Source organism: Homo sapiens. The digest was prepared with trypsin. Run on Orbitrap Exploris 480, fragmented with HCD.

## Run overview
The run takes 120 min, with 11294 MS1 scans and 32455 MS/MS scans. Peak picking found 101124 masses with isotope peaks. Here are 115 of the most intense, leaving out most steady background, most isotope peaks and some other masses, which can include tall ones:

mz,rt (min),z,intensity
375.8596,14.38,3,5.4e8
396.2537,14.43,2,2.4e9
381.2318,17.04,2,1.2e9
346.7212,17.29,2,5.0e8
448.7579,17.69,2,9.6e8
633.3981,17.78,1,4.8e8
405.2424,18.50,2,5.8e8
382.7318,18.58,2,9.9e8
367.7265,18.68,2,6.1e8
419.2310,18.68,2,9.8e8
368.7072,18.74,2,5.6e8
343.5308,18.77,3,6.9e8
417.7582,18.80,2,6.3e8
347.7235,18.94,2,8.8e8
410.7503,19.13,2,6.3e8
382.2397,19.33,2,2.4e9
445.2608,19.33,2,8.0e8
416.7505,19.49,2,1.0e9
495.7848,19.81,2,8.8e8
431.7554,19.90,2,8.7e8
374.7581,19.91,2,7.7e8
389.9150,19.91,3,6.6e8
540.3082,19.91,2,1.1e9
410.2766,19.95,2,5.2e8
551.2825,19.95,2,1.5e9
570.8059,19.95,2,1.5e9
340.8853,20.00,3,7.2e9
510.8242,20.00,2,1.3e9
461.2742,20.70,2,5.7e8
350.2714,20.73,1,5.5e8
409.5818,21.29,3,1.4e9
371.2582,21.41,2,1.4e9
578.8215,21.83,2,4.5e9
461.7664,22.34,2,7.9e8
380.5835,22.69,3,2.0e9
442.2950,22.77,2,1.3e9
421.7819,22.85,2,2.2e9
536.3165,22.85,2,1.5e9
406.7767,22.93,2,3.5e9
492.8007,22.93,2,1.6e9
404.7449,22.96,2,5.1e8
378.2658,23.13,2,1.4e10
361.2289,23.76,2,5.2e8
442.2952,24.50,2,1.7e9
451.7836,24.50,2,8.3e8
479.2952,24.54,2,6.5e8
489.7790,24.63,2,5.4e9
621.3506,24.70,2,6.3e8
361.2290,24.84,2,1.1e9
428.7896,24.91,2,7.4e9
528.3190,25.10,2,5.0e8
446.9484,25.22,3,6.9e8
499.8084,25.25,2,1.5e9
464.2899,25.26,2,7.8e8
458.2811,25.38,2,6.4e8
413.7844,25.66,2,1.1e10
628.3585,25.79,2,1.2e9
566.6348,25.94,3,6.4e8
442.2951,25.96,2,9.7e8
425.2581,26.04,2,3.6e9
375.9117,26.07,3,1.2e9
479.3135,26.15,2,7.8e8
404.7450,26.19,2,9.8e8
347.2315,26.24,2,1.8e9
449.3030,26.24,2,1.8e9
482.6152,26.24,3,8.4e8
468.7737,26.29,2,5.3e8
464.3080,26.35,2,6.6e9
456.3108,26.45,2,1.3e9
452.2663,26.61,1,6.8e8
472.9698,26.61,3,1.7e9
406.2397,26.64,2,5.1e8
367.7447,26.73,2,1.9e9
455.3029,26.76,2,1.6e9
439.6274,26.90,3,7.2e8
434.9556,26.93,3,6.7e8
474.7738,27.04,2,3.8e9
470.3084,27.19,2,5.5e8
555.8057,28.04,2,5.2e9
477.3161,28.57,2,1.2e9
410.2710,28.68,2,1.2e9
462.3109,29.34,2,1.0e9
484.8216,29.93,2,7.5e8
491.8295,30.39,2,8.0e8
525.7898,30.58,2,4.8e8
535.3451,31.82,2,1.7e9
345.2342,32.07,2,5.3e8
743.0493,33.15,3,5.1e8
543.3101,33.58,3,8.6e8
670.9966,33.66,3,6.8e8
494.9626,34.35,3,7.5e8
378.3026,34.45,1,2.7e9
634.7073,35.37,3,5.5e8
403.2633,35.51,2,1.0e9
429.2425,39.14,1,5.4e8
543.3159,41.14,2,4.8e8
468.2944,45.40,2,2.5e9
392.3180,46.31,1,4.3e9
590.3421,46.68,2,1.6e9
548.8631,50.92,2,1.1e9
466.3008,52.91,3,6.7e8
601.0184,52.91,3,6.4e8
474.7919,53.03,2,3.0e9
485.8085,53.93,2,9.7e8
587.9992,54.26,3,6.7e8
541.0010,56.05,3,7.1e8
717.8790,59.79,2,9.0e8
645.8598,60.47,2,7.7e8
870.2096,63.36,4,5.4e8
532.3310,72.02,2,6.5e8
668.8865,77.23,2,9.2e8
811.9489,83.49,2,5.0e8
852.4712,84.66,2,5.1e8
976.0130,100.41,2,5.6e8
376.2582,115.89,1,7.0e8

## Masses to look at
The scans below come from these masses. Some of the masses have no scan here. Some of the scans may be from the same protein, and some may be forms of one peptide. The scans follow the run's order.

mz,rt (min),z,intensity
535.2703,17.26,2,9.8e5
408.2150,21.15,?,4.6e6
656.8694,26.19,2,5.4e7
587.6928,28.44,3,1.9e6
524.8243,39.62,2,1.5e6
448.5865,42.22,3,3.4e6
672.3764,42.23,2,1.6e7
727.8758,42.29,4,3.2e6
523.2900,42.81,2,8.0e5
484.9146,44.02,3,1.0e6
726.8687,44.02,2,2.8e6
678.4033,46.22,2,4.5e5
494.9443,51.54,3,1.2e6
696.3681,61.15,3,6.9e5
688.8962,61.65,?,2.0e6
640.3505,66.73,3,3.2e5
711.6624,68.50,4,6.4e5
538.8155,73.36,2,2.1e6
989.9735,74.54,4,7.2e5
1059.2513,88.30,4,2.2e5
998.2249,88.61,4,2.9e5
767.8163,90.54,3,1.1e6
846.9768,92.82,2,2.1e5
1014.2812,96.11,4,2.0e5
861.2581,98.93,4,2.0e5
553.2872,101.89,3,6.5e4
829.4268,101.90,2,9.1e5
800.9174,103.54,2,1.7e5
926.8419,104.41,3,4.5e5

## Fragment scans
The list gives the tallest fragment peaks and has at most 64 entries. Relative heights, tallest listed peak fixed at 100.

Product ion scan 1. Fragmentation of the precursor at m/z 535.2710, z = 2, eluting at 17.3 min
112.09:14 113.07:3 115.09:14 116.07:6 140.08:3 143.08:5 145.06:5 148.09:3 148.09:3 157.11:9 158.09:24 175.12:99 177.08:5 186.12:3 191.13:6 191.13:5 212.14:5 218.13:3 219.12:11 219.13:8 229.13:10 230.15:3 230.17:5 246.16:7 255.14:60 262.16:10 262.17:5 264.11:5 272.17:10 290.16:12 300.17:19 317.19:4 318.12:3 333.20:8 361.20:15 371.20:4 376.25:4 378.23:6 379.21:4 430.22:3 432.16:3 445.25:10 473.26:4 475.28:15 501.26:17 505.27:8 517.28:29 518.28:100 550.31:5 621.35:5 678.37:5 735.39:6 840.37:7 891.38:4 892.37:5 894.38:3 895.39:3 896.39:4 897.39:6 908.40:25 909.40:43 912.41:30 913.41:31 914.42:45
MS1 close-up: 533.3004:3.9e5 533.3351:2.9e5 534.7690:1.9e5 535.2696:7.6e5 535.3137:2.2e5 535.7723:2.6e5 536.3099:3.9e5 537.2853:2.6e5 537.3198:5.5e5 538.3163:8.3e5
Sequences that fit:
1. [TMTpro]-GSTAGGC[Carbamidomethyl]R 0.99
Annotated peaks: 175.12 [y1], 550.31 [b3], 621.35 [b4], 678.37 [b5], 735.39 [b6], 157.11 [y1-H2O], 158.09 [y1-NH3], 318.12 [y2-NH3], 432.16 [y4-NH3], 112.09 [imm. R-NH3]

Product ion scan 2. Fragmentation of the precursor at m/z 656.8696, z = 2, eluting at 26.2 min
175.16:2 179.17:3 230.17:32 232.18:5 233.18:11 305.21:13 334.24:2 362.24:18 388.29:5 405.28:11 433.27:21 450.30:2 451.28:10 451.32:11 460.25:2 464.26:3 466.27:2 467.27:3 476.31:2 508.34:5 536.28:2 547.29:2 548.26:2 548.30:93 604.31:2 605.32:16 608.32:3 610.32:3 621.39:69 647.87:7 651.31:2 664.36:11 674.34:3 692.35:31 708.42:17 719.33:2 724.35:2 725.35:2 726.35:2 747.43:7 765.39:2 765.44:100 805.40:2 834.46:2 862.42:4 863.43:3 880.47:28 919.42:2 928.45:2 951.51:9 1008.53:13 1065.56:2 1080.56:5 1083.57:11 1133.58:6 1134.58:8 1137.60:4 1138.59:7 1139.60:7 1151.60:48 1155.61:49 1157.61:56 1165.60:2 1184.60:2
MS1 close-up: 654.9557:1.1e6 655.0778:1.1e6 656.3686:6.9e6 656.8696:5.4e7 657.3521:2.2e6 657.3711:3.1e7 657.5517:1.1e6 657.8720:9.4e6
Sequences that fit: unknown

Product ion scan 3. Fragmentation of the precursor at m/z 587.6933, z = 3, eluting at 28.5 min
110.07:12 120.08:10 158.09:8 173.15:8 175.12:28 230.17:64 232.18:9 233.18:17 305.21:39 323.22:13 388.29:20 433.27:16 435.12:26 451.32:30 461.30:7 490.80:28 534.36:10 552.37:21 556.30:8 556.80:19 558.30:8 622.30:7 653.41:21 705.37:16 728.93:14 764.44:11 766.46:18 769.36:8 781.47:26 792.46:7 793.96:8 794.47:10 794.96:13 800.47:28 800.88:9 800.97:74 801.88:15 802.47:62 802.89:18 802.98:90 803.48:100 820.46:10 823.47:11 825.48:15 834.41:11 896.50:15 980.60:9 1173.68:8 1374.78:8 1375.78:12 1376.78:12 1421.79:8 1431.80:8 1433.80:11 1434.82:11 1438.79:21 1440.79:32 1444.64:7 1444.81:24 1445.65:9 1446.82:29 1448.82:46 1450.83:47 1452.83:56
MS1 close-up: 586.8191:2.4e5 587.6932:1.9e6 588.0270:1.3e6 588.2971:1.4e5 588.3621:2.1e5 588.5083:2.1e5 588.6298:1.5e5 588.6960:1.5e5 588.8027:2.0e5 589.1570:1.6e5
Sequences that fit:
1. [TMTpro]-QK[TMTpro]DQTTK[TMTpro] 0.90
Annotated peaks: 451.32 [y1], 552.37 [y2], 653.41 [y3], 781.47 [y4], 896.50 [y5], 433.27 [b1], 980.60 [b3], 490.80 [b3 2+], 534.36 [y2-H2O], 764.44 [y4-NH3], 305.21 [cleaved tag]

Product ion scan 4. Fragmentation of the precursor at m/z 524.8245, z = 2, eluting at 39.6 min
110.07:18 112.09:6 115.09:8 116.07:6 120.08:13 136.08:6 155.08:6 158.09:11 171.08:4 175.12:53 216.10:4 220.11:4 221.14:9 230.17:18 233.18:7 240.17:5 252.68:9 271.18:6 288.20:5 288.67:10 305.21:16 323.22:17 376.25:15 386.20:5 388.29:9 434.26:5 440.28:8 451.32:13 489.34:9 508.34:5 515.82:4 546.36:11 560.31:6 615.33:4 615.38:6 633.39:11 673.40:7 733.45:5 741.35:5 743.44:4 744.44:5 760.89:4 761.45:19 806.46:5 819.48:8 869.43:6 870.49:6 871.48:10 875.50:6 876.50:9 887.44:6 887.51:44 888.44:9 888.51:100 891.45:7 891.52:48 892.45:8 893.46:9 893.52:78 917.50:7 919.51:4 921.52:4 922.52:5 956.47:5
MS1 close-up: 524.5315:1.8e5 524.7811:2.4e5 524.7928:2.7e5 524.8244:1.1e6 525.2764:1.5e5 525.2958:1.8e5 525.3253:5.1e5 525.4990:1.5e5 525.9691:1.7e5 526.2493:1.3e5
Sequences that fit:
1. [TMTpro]-AIGSQIR 0.98
Annotated peaks: 175.12 [y1], 288.20 [y2], 560.31 [y5], 673.40 [y6], 376.25 [b1], 489.34 [b2], 546.36 [b3], 633.39 [b4], 761.45 [b5], 158.09 [y1-NH3], 271.18 [y2-NH3], 615.38 [b4-H2O], 743.44 [b5-H2O], 733.45 [a5], 515.82 [precursor-H2O 2+], 386.20 [int IGSQ], 112.09 [imm. R-NH3], 305.21 [cleaved tag]

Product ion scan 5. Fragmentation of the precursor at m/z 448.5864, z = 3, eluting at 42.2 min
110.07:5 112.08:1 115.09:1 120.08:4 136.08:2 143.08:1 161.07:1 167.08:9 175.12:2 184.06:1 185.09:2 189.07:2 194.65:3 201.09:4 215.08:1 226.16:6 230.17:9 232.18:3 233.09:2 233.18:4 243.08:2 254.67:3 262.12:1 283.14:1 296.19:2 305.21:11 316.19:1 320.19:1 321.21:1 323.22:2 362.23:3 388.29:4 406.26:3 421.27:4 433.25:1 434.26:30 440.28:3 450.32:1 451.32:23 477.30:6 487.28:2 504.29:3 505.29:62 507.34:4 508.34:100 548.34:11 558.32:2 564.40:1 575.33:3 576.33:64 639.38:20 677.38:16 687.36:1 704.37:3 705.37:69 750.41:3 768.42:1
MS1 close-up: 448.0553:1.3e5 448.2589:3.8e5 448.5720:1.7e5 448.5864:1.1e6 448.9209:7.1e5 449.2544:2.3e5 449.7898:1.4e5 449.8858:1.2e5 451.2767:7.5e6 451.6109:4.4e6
Sequences that fit:
1. [TMTpro]-EAAEMGK[TMTpro] 0.98
Annotated peaks: 451.32 [y1], 226.16 [y1 2+], 508.34 [y2], 254.67 [y2 2+], 639.38 [y3], 320.19 [y3 2+], 768.42 [y4], 434.26 [b1], 505.29 [b2], 576.33 [b3], 705.37 [b4], 750.41 [y4-H2O], 487.28 [b2-H2O], 558.32 [b3-H2O], 687.36 [b4-H2O], 406.26 [a1], 477.30 [a2], 548.34 [a3], 677.38 [a4], 115.09 [int AA-CO], 143.08 [int AA], 161.07 [int MG-CO], 189.07 [int MG], 201.09 [int AE], 305.21 [cleaved tag]

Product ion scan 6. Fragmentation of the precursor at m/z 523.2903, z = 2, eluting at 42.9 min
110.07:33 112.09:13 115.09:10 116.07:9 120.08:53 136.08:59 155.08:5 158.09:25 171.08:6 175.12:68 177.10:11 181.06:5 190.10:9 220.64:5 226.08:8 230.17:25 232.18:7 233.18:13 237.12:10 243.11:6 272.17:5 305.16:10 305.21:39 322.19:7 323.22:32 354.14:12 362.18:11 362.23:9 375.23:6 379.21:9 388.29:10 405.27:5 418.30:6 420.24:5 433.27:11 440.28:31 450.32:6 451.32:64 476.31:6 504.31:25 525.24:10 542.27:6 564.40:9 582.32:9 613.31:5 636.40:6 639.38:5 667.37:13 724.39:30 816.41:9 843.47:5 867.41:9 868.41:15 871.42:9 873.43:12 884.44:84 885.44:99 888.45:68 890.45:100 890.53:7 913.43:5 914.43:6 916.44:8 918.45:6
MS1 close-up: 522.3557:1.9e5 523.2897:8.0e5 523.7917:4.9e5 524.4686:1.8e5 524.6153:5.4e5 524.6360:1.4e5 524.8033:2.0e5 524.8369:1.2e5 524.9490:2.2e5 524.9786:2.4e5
Sequences that fit:
1. [TMTpro]-GAAYGFR 0.99
Annotated peaks: 175.12 [y1], 322.19 [y2], 379.21 [y3], 542.27 [y4], 613.31 [y5], 362.23 [b1], 433.27 [b2], 504.31 [b3], 667.37 [b4], 724.39 [b5], 158.09 [y1-NH3], 305.16 [y2-NH3], 362.18 [y3-NH3], 525.24 [y4-NH3], 405.27 [a2], 476.31 [a3], 639.38 [a4], 112.09 [imm. R-NH3], 120.08 [imm. F], 136.08 [imm. Y], 305.21 [cleaved tag]

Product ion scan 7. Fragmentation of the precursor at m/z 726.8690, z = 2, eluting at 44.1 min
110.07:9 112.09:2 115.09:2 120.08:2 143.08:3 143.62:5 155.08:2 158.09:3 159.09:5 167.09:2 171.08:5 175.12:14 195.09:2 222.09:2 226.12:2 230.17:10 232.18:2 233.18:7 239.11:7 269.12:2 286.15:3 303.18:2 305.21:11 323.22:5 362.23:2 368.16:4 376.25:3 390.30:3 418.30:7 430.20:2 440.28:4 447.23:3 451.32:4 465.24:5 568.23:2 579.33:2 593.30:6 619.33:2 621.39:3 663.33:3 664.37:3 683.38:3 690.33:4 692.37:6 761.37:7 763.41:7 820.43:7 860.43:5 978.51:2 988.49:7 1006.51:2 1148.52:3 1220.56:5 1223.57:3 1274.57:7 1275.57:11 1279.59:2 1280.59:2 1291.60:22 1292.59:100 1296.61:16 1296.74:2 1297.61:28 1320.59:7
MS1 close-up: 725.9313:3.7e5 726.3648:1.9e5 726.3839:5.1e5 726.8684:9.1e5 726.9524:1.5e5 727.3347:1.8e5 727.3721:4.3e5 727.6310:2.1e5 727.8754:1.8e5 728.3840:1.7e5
Sequences that fit:
1. [TMTpro]-C[Carbamidomethyl]QVAGWGSQR 0.99
Annotated peaks: 175.12 [y1], 303.18 [y2], 447.23 [y4], 690.33 [y6], 761.37 [y7], 860.43 [y8], 988.49 [y9], 465.24 [b1], 593.30 [b2], 692.37 [b3], 763.41 [b4], 820.43 [b5], 1006.51 [b6], 158.09 [y1-NH3], 286.15 [y2-NH3], 430.20 [y4-NH3], 664.37 [a3], 978.51 [a6], 112.09 [imm. R-NH3], 159.09 [imm. W], 305.21 [cleaved tag]

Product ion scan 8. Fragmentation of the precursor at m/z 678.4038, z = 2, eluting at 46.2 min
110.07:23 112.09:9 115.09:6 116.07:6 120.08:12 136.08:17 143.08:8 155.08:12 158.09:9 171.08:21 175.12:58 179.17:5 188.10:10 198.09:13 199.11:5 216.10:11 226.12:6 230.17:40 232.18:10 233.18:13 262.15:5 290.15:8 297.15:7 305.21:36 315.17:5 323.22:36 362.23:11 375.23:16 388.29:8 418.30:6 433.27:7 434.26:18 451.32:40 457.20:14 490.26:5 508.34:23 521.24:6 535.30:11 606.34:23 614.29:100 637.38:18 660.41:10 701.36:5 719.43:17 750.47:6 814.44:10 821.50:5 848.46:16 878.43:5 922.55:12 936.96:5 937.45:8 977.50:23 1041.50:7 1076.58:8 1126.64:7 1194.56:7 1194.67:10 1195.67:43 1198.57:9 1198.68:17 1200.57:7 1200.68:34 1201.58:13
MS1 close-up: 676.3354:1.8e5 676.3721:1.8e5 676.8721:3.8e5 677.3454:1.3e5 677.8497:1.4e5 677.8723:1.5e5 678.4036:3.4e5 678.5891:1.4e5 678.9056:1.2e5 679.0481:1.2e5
Sequences that fit:
1. [TMTpro]-ETAIEGK[TMTpro] 0.99
Annotated peaks: 451.32 [y1], 508.34 [y2], 637.38 [y3], 750.47 [y4], 821.50 [y5], 922.55 [y6], 434.26 [b1], 535.30 [b2], 606.34 [b3], 719.43 [b4], 848.46 [b5], 305.21 [cleaved tag]

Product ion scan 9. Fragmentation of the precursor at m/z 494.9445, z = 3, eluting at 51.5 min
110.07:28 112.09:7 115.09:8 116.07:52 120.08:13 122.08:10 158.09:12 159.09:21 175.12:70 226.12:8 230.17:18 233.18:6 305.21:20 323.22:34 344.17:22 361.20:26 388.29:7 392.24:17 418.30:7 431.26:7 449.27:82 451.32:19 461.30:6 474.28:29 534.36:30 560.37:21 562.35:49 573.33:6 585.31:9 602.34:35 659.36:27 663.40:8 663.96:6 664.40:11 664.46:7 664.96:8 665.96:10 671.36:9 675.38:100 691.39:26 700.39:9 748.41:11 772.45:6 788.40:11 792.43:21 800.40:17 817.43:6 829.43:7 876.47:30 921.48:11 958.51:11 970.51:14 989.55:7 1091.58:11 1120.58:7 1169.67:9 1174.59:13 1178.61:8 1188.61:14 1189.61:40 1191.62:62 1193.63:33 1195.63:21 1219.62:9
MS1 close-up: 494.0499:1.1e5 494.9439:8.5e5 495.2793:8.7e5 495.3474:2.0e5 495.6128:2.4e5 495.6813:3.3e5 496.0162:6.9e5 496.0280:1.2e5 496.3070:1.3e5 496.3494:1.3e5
Sequences that fit: unknown

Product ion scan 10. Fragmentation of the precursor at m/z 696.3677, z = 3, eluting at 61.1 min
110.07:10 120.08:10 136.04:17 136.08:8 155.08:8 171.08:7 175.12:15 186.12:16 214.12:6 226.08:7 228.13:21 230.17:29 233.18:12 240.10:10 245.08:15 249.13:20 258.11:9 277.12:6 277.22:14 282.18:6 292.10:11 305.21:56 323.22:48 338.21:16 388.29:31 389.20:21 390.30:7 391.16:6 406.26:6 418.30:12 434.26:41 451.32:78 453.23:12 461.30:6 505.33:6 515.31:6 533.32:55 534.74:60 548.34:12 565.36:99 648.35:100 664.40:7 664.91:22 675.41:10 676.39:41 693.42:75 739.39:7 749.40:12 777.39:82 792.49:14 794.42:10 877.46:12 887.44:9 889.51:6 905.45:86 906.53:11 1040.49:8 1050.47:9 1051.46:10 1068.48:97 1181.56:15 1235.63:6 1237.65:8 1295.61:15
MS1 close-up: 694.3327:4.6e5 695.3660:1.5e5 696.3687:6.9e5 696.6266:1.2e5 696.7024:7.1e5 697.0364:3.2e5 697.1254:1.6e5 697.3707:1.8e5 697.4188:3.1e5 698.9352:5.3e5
Sequences that fit:
1. [TMTpro]-EVDEQM[Dioxidation]LNVQNK[TMTpro] 0.90
Annotated peaks: 451.32 [y1], 565.36 [y2], 693.42 [y3], 792.49 [y4], 906.53 [y5], 434.26 [b1], 533.32 [b2], 648.35 [b3], 777.39 [b4], 905.45 [b5], 1068.48 [b6], 1181.56 [b7], 1295.61 [b8], 548.34 [y2-NH3], 675.41 [y3-H2O], 676.39 [y3-NH3], 889.51 [y5-NH3], 515.31 [b2-H2O], 887.44 [b5-H2O], 1050.47 [b6-H2O], 1051.46 [b6-NH3], 406.26 [a1], 505.33 [a2], 749.40 [a4], 877.46 [a5], 1040.49 [a6], 186.12 [int NV-CO], 214.12 [int NV], 228.13 [int LN], 240.10 [int EQ-H2O], 245.08 [int DE], 249.13 [int M[Dioxidation]L-CO], 258.11 [int EQ], 277.12 [int M[Dioxidation]L], 292.10 [int QM[Dioxidation]], 391.16 [int M[Dioxidation]LN], 305.21 [cleaved tag]

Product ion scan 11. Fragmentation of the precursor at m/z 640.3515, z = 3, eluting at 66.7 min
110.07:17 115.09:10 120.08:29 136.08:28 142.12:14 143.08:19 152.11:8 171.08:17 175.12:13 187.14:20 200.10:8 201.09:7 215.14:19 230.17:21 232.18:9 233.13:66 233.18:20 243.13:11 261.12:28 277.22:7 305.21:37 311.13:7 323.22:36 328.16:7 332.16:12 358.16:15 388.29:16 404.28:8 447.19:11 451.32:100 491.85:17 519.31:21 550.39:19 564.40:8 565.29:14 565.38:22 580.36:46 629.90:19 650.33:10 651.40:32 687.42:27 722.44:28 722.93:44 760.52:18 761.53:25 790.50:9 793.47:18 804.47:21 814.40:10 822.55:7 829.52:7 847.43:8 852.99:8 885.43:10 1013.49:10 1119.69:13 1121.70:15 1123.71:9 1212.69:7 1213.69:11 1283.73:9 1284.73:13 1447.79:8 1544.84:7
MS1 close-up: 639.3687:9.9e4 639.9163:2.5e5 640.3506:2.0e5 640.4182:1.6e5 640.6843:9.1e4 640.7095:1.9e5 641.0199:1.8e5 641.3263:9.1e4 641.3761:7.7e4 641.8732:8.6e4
Sequences that fit:
1. IEDLSQQAQLAAAEK[TMTpro] 0.99
Annotated peaks: 451.32 [y1], 580.36 [y2], 651.40 [y3], 722.44 [y4], 793.47 [y5], 243.13 [b2], 358.16 [b3], 814.40 [b7], 885.43 [b8], 1013.49 [b9], 215.14 [a2], 328.16 [int QQA], 305.21 [cleaved tag]

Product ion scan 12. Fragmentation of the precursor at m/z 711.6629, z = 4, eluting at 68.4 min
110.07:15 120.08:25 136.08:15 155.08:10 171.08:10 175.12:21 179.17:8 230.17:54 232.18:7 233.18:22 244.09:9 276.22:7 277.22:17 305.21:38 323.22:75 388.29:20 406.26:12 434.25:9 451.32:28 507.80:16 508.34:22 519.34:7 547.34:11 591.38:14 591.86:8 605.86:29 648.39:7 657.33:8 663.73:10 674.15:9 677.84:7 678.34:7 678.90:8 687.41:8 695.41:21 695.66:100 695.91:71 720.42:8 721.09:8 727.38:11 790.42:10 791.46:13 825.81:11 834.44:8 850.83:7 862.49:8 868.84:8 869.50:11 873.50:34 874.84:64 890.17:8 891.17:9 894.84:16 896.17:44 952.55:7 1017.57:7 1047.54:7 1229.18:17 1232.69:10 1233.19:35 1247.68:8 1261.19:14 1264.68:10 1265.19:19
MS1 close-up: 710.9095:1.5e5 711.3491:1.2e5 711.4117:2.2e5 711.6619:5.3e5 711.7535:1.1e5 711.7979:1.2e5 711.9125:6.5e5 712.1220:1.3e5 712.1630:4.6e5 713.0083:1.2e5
Sequences that fit:
1. [TMTpro]-TIEK[TMTpro]FEK[TMTpro]EAAEM[Oxidation]GK[TMTpro] 0.90
Annotated peaks: 451.32 [y1], 508.34 [y2], 406.26 [b1], 519.34 [b2], 648.39 [b3], 678.90 [b6 2+], 663.73 [b9 3+], 687.41 [b10 3+], 591.38 [y3-CH4SO], 720.42 [y4-CH4SO], 791.46 [y5-CH4SO], 862.49 [y6-CH4SO], 695.66 [precursor-CH4SO 4+], 120.08 [imm. F], 305.21 [cleaved tag], 695.91 [precursor-CH4SO 4+ isotope]

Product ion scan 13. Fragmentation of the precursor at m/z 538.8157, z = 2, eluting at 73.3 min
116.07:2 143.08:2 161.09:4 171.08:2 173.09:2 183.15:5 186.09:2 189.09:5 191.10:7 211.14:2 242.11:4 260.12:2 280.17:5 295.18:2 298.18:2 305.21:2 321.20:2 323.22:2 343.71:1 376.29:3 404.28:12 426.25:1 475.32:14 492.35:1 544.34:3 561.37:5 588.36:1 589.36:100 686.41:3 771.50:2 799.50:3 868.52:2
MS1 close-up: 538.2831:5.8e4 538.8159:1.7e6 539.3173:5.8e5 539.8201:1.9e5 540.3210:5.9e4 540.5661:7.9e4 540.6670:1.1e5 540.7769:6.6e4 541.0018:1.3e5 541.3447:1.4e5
Sequences that fit:
1. [TMTpro]-VANPLSTA 0.99
Annotated peaks: 191.10 [y2], 404.28 [b1], 475.32 [b2], 589.36 [b3], 686.41 [b4], 799.50 [b5], 173.09 [y2-H2O], 260.12 [y3-H2O], 868.52 [b6-H2O], 376.29 [a1], 561.37 [a3], 771.50 [a5], 161.09 [int ST-CO], 171.08 [int ST-H2O], 183.15 [int PL-CO], 186.09 [int AN], 189.09 [int ST], 211.14 [int PL], 280.17 [int PLS-H2O], 298.18 [int PLS], 305.21 [cleaved tag]

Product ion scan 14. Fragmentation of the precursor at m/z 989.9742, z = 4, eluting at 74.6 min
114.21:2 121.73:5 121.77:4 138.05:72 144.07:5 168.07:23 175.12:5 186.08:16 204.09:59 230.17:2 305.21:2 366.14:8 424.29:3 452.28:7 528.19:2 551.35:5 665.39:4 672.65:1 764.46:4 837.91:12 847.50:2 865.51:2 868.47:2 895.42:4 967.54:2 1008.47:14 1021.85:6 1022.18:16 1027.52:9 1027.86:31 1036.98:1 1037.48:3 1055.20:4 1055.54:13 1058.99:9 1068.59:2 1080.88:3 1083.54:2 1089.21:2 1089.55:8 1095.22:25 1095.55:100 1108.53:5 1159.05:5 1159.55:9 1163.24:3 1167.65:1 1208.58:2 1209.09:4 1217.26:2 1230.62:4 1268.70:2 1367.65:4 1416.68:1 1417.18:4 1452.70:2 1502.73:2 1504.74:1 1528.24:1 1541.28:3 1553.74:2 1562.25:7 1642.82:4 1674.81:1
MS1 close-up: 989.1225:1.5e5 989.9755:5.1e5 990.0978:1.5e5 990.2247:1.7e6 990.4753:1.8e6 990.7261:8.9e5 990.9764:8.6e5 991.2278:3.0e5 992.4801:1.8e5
Sequences that fit:
1. [TMTpro]-FVNVTVTPEDQC[Carbamidomethyl]RPNNVC[Carbamidomethyl]TGVLTR + an N-glycan of composition HexNAc2Hex2Fuc1 (+876.322 Da) (site open) 0.90
Annotated peaks: 175.12 [y1], 1230.62 [y11], 1674.81 [y14], 837.91 [y14 2+], 895.42 [y15 2+], 1008.47 [y17 2+], 672.65 [y17 3+], 1058.99 [y18 2+], 1108.53 [y19 2+], 1159.05 [y20 2+], 1208.58 [y21 2+], 452.28 [b1], 551.35 [b2], 665.39 [b3], 764.46 [b4], 865.51 [b5], 847.50 [b5-H2O], 1209.09 [b18-H2O 2+], 424.29 [a1], 138.05 [ox HexNAc fragment], 144.07 [ox HexNAc fragment], 168.07 [ox HexNAc-2H2O], 186.08 [ox HexNAc-H2O], 204.09 [ox HexNAc], 366.14 [ox HexHexNAc], 528.19 [ox Hex2HexNAc], 1027.52 [Y0 3+], 1095.22 [Y1 3+], 305.21 [cleaved tag], 1027.86 [Y0 3+ isotope], 1159.55 [y20 2+ isotope]

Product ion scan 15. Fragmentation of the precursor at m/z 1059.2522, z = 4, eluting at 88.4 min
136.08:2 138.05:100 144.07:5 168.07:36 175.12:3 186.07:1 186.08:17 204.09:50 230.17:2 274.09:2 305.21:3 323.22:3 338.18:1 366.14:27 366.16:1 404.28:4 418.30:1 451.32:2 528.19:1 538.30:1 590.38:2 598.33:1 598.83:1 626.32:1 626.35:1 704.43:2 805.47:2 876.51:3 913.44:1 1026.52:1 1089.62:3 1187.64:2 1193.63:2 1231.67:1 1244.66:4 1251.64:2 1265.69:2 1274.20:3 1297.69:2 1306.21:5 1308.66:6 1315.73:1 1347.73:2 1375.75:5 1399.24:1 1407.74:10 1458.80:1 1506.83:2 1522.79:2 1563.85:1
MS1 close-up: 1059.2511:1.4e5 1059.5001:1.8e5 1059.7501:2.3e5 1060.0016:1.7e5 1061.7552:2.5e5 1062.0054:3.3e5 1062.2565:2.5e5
Sequences that fit:
1. [TMTpro]-VSVNTAN[Glycan:HexNAc4Hex5]VTLGPQLM[Oxidation]EVTVYR 0.90
Annotated peaks: 175.12 [y1], 338.18 [y2], 538.30 [y4], 913.44 [y7], 1026.52 [y8], 1251.64 [y10], 626.32 [y10 2+], 1308.66 [y11], 1522.79 [y13], 404.28 [b1], 590.38 [b3], 704.43 [b4], 805.47 [b5], 876.51 [b6], 1089.62 [b8], 1187.64 [y10-CH4SO], 1244.66 [y11-CH4SO], 1458.80 [y13-CH4SO], 138.05 [ox HexNAc fragment], 144.07 [ox HexNAc fragment], 168.07 [ox HexNAc-2H2O], 186.08 [ox HexNAc-H2O], 204.09 [ox HexNAc], 366.14 [ox HexHexNAc], 528.19 [ox Hex2HexNAc], 1306.21 [Y0 2+], 1407.74 [Y1 2+], 136.08 [imm. Y], 305.21 [cleaved tag]

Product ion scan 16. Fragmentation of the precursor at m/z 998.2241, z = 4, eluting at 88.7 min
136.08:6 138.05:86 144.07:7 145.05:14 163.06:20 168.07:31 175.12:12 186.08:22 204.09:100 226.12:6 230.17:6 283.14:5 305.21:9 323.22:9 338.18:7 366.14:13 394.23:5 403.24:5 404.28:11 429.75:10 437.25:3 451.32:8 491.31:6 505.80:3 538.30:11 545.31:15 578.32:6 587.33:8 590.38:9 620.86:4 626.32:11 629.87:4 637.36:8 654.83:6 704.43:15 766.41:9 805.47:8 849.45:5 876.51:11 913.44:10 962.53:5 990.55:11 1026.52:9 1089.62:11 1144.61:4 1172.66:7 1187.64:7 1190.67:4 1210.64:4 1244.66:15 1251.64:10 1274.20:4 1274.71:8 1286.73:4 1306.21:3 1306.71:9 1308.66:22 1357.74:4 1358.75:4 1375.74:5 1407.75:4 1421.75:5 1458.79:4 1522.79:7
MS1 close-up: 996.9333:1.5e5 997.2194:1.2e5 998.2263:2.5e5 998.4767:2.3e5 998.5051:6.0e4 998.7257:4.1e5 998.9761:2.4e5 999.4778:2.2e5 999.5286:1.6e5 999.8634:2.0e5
Sequences that fit:
1. [TMTpro]-VSVNTAN[Glycan:HexNAc2Hex6]VTLGPQLM[Oxidation]EVTVYR 0.90
Annotated peaks: 175.12 [y1], 338.18 [y2], 437.25 [y3], 538.30 [y4], 637.36 [y5], 766.41 [y6], 913.44 [y7], 1026.52 [y8], 1251.64 [y10], 626.32 [y10 2+], 1308.66 [y11], 654.83 [y11 2+], 1421.75 [y12], 1522.79 [y13], 404.28 [b1], 491.31 [b2], 590.38 [b3], 704.43 [b4], 805.47 [b5], 876.51 [b6], 990.55 [b7], 1089.62 [b8], 1190.67 [b9], 849.45 [y7-CH4SO], 962.53 [y8-CH4SO], 1187.64 [y10-CH4SO], 1244.66 [y11-CH4SO], 1357.74 [y12-CH4SO], 1458.79 [y13-CH4SO], 1172.66 [b9-H2O], 1286.73 [b10-NH3], 138.05 [ox HexNAc fragment], 144.07 [ox HexNAc fragment], 168.07 [ox HexNAc-2H2O], 186.08 [ox HexNAc-H2O], 204.09 [ox HexNAc], 366.14 [ox HexHexNAc], 1306.21 [Y0 2+], 1407.75 [Y1 2+], 226.12 [int PQ], 283.14 [int GPQ], 136.08 [imm. Y], 305.21 [cleaved tag], 1306.71 [Y0 2+ isotope], 1358.75 [y12-CH4SO isotope]

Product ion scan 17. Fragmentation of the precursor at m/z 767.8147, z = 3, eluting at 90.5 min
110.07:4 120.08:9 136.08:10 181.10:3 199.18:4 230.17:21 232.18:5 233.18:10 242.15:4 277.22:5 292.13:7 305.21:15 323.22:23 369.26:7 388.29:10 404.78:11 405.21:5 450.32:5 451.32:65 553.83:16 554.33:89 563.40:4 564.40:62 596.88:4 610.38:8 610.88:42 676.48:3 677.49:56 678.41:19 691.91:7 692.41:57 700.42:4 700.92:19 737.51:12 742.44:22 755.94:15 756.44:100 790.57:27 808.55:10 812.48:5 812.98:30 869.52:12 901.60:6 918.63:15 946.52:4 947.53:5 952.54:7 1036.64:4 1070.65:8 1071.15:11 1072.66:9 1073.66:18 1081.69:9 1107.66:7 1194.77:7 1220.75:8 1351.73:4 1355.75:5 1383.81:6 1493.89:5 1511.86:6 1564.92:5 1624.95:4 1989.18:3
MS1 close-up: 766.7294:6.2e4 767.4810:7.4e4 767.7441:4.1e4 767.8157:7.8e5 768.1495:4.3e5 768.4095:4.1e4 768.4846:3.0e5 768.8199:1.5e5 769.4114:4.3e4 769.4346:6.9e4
Sequences that fit:
1. [TMTpro]-K[TMTpro]APSDLYQIILK[TMTpro] 0.99
Annotated peaks: 451.32 [y1], 564.40 [y2], 677.49 [y3], 790.57 [y4], 918.63 [y5], 1081.69 [y6], 1194.77 [y7], 1493.89 [y10], 1564.92 [y11], 737.51 [b1], 369.26 [b1 2+], 808.55 [b2], 404.78 [b2 2+], 1107.66 [b5], 554.33 [b5 2+], 1220.75 [b6], 610.88 [b6 2+], 1383.81 [b7], 692.41 [b7 2+], 1511.86 [b8], 756.44 [b8 2+], 1624.95 [b9], 812.98 [b9 2+], 869.52 [b10 2+], 901.60 [y5-NH3], 242.15 [int QI], 292.13 [int YQ], 405.21 [int LYQ], 136.08 [imm. Y], 305.21 [cleaved tag]

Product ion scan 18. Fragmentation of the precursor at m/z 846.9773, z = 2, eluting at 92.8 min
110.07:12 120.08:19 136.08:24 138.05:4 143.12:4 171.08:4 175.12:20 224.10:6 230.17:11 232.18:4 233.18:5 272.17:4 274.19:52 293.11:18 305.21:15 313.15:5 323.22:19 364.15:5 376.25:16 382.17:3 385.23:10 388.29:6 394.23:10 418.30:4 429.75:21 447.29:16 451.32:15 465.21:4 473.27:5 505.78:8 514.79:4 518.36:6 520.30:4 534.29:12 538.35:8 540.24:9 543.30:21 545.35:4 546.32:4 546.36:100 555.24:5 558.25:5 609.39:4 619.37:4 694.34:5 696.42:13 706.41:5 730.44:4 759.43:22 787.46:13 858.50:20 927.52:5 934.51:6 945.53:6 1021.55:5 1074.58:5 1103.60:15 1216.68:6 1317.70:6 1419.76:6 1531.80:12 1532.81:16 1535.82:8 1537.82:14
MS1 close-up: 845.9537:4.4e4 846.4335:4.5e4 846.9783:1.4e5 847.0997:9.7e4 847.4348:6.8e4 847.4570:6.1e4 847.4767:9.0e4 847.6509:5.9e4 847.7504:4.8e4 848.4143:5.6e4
Sequences that fit:
1. [TMTpro]-AGSVSLDSVLADVR 0.99
Annotated peaks: 175.12 [y1], 274.19 [y2], 759.43 [y7], 1074.58 [y10], 1317.70 [y13], 376.25 [b1], 520.30 [b3], 619.37 [b4], 706.41 [b5], 934.51 [b7], 1021.55 [b8], 1419.76 [b12], 305.21 [cleaved tag]

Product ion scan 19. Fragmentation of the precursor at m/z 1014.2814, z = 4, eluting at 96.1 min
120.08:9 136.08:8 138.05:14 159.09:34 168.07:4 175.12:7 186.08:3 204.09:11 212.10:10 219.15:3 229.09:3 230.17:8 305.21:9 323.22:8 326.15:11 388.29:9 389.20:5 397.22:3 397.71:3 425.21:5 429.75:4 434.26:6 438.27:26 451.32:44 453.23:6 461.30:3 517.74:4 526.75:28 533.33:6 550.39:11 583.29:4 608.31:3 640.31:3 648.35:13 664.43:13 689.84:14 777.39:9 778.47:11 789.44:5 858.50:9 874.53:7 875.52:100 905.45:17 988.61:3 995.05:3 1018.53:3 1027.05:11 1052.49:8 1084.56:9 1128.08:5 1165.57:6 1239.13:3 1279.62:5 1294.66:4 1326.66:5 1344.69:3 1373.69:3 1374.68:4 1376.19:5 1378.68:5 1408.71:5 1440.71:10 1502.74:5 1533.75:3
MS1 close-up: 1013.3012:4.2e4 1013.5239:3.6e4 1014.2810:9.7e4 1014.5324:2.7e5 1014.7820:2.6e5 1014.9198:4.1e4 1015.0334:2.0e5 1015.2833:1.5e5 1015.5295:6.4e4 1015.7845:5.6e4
Against scan 10, this peptide measures about 1967.02 Da heavier. The peaks in common include scan 10's b1, b2, b3, b4, b5 and y1.
Sequences that fit:
1. [TMTpro]-EVDEQM[Oxidation]LNVQNK[TMTpro]N[Deamidated]SSYFVEWIPNNVK[TMTpro] 0.85
2. [TMTpro]-EVDEQM[Oxidation]LNVQN[Deamidated]K[TMTpro]NSSYFVEWIPNNVK[TMTpro] 0.10
Annotated peaks (top candidate): 451.32 [y1], 550.39 [y2], 664.43 [y3], 778.47 [y4], 875.52 [y5], 438.27 [y5 2+], 988.61 [y6], 434.26 [b1], 533.33 [b2], 648.35 [b3], 777.39 [b4], 905.45 [b5], 1052.49 [b6], 1165.57 [b7], 1279.62 [b8], 1378.68 [b9], 1027.05 [b12 2+], 1084.56 [b13 2+], 1128.08 [b14 2+], 1326.66 [b17 2+], 1376.19 [b18 2+], 1440.71 [b19 2+], 1533.75 [b20 2+], 858.50 [y5-NH3], 429.75 [y5-NH3 2+], 1018.53 [b12-NH3 2+], 212.10 [int PN], 229.09 [int NN], 326.15 [int PNN], 425.21 [int PNNV], 120.08 [imm. F], 136.08 [imm. Y], 159.09 [imm. W], 305.21 [cleaved tag]

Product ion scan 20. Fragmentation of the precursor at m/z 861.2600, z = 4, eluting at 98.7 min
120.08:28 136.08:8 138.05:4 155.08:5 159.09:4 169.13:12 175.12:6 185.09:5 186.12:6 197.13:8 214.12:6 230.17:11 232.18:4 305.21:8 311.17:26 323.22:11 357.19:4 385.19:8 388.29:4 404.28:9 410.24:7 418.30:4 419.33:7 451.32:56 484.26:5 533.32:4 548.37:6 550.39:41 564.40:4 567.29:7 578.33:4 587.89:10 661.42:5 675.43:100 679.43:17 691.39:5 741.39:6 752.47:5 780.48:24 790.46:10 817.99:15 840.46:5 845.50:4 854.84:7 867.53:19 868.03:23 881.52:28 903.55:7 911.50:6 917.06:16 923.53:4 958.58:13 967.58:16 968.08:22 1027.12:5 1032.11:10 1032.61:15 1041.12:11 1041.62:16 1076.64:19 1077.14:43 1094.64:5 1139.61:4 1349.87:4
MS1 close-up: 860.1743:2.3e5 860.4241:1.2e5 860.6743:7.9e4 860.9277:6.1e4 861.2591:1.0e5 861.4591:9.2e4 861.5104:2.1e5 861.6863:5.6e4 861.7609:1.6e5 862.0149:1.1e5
Sequences that fit: none found

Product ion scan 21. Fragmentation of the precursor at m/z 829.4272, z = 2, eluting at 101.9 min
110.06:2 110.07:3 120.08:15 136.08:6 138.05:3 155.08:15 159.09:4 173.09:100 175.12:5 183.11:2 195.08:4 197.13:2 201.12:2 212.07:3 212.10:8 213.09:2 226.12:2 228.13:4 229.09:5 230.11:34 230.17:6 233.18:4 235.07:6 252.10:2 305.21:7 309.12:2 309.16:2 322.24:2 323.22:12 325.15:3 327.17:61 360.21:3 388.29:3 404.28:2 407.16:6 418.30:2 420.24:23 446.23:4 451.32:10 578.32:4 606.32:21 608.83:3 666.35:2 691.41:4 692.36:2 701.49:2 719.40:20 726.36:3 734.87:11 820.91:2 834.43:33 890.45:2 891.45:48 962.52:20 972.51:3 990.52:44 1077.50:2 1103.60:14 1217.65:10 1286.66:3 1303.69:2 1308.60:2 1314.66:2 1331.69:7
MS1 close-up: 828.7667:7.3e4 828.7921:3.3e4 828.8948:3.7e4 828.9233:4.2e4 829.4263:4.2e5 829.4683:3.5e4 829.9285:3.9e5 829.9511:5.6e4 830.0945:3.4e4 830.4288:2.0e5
Sequences that fit:
1. [TMTpro]-DWIDGVLNNPGPG 0.99
Annotated peaks: 173.09 [y2], 230.11 [y3], 327.17 [y4], 420.24 [b1], 606.32 [b2], 719.40 [b3], 834.43 [b4], 891.45 [b5], 990.52 [b6], 1103.60 [b7], 1217.65 [b8], 1331.69 [b9], 155.08 [y2-H2O], 212.10 [y3-H2O], 309.16 [y4-H2O], 972.51 [b6-H2O], 1314.66 [b9-NH3], 578.32 [a2], 691.41 [a3], 962.52 [a6], 1303.69 [a9], 820.91 [precursor-NH3 2+], 228.13 [int LN], 229.09 [int NN], 159.09 [imm. W], 305.21 [cleaved tag]

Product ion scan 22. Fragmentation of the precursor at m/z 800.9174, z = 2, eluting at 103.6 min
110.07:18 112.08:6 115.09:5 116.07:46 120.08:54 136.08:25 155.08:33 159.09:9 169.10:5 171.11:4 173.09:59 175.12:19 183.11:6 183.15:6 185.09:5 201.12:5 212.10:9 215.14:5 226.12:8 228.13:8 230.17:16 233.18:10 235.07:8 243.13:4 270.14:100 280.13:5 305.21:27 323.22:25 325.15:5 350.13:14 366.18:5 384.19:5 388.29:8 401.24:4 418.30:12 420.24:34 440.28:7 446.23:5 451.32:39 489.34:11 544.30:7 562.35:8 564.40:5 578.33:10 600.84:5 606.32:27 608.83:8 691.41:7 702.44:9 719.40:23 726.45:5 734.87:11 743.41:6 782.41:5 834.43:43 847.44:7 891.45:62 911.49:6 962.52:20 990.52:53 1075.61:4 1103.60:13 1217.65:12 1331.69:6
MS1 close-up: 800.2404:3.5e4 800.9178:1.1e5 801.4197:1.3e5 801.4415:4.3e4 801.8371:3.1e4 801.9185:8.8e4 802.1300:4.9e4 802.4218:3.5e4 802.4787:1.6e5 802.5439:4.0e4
Compared with scan 21, this peptide measures about 57.02 Da lighter. The peaks in common include that scan's b2, b3, b4, b5, b6, b7, b8 and b9. Moved by the same mass: that scan's y2 to 116.07 (y1 here), y3 to 173.09 (y2 here), y4 to 270.14 (y3 here).
Sequences that fit:
1. [TMTpro]-DWIDGVLNNPGP 0.99
Annotated peaks: 116.07 [y1], 173.09 [y2], 270.14 [y3], 384.19 [y4], 420.24 [b1], 606.32 [b2], 719.40 [b3], 834.43 [b4], 891.45 [b5], 990.52 [b6], 1103.60 [b7], 1217.65 [b8], 1331.69 [b9], 155.08 [y2-H2O], 366.18 [y4-H2O], 578.33 [a2], 691.41 [a3], 962.52 [a6], 1075.61 [a7], 212.10 [int NP], 228.13 [int LN], 159.09 [imm. W], 305.21 [cleaved tag]

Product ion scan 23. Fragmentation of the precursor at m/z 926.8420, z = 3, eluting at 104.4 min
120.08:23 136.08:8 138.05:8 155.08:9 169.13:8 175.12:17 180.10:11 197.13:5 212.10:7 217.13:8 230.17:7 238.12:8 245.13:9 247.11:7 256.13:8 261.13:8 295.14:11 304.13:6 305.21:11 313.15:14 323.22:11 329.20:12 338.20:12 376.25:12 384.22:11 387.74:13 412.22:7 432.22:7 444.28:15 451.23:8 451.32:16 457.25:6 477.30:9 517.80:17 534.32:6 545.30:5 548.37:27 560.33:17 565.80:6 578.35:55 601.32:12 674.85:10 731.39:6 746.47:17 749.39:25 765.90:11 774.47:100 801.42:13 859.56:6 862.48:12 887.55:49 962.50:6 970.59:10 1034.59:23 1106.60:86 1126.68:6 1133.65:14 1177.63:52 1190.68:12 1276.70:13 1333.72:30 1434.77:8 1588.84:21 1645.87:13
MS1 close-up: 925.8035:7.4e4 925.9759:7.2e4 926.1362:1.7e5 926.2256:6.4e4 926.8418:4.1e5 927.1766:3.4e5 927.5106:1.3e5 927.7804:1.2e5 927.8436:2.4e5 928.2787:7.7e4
Sequences that fit:
1. [TMTpro]-ATTPVIM[Oxidation]VGPGTGVAPFIGFIQER 0.99
Annotated peaks: 175.12 [y1], 432.22 [y3], 545.30 [y4], 749.39 [y6], 862.48 [y7], 1106.60 [y9], 1177.63 [y10], 1276.70 [y11], 1333.72 [y12], 1434.77 [y13], 1588.84 [y15], 1645.87 [y16], 376.25 [b1], 477.30 [b2], 578.35 [b3], 774.47 [b5], 887.55 [b6], 1034.59 [b7], 1133.65 [b8], 1190.68 [b9], 560.33 [b3-H2O], 970.59 [b7-CH4SO], 1126.68 [b9-CH4SO], 746.47 [a5], 859.56 [a6], 155.08 [int GP], 169.13 [int PV-CO], 197.13 [int PV], 212.10 [int GPG], 217.13 [int PF-CO], 238.12 [int PGT-H2O], 245.13 [int PF], 247.11 [int M[Oxidation]V], 256.13 [int PGT], 261.13 [int IM[Oxidation]], 304.13 [int M[Oxidation]VG], 313.15 [int GPGT], 412.22 [int PGTGV], 457.25 [int PVIM[Oxidation]], 120.08 [imm. F], 305.21 [cleaved tag]

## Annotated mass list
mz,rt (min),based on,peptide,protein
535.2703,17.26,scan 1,[TMTpro]-GSTAGGC[Carbamidomethyl]R,CAPN1 (or a close relative)
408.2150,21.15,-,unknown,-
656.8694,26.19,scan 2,unknown,-
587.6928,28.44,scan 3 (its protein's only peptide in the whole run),[TMTpro]-QK[TMTpro]DQTTK[TMTpro],TMOD1 (rests on one peptide)
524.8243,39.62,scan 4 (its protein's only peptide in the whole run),[TMTpro]-AIGSQIR,CCDC22 (rests on one peptide)
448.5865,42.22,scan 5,[TMTpro]-EAAEMGK[TMTpro],EEF1A1 (or a close relative)
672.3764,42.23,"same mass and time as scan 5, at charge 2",[TMTpro]-EAAEMGK[TMTpro],EEF1A1 (or a close relative)
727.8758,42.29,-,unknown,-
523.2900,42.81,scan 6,[TMTpro]-GAAYGFR,FMNL1
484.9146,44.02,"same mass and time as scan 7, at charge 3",[TMTpro]-C[Carbamidomethyl]QVAGWGSQR,AZU1
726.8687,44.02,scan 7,[TMTpro]-C[Carbamidomethyl]QVAGWGSQR,AZU1
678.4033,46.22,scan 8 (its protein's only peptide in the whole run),[TMTpro]-ETAIEGK[TMTpro],NES (rests on one peptide)
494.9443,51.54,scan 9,unknown,-
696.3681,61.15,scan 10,[TMTpro]-EVDEQM[Dioxidation]LNVQNK[TMTpro],TUBB (or a close relative)
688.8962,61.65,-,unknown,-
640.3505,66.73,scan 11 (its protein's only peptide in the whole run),IEDLSQQAQLAAAEK[TMTpro],NACA (rests on one peptide)
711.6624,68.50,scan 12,[TMTpro]-TIEK[TMTpro]FEK[TMTpro]EAAEM[Oxidation]GK[TMTpro],EEF1A1 (or a close relative)
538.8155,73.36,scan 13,[TMTpro]-VANPLSTA,AGT
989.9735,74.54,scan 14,"[TMTpro]-FVNVTVTPEDQC[Carbamidomethyl]RPNNVC[Carbamidomethyl]TGVLTR, carrying an N-glycan of composition HexNAc2Hex2Fuc1 (+876.322 Da) at an undetermined site",AZU1
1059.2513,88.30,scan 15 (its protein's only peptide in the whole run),[TMTpro]-VSVNTAN[Glycan:HexNAc4Hex5]VTLGPQLM[Oxidation]EVTVYR,GPNMB (rests on one peptide)
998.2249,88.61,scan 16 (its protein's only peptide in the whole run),[TMTpro]-VSVNTAN[Glycan:HexNAc2Hex6]VTLGPQLM[Oxidation]EVTVYR,GPNMB (rests on one peptide)
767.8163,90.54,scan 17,[TMTpro]-K[TMTpro]APSDLYQIILK[TMTpro],CAPN1
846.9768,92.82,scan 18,[TMTpro]-AGSVSLDSVLADVR,FMNL1
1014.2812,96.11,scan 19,[TMTpro]-EVDEQM[Oxidation]LNVQNK[TMTpro]N[Deamidated]SSYFVEWIPNNVK[TMTpro] (site uncertain),TUBB (or a close relative)
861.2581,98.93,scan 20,unknown,-
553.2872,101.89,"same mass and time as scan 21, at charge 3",[TMTpro]-DWIDGVLNNPGPG,AZU1
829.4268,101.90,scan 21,[TMTpro]-DWIDGVLNNPGPG,AZU1
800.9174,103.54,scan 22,[TMTpro]-DWIDGVLNNPGP,AZU1
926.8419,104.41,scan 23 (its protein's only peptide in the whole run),[TMTpro]-ATTPVIM[Oxidation]VGPGTGVAPFIGFIQER,POR (rests on one peptide)

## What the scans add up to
- Scans 1 and 17: 2 peptides of Calpain-1 catalytic subunit (CAPN1, P07384). These scans cover residues 229-240 and 378-385 of its 714 residues. 1 of the peptides could also come from a close relative.
- Scans 5 and 12: 2 peptides of Elongation factor 1-alpha 1 (EEF1A1, P68104). These scans cover residues 38-51 of its 462 residues. Each could also come from a close relative.
- Scans 6 and 18: 2 peptides of Formin-like protein 1 (FMNL1, O95466). These scans cover residues 854-860 and 907-920 of its 1100 residues.
- Scans 7, 14, 21 and 22: 4 peptides of Azurocidin (AZU1, P20160). These scans cover residues 149-158, 169-192 and 237-249 of its 251 residues.
- Scans 10 and 19: 2 peptides of Tubulin beta chain (TUBB, P07437). These scans cover residues 325-350 of its 444 residues. Each could also come from a close relative.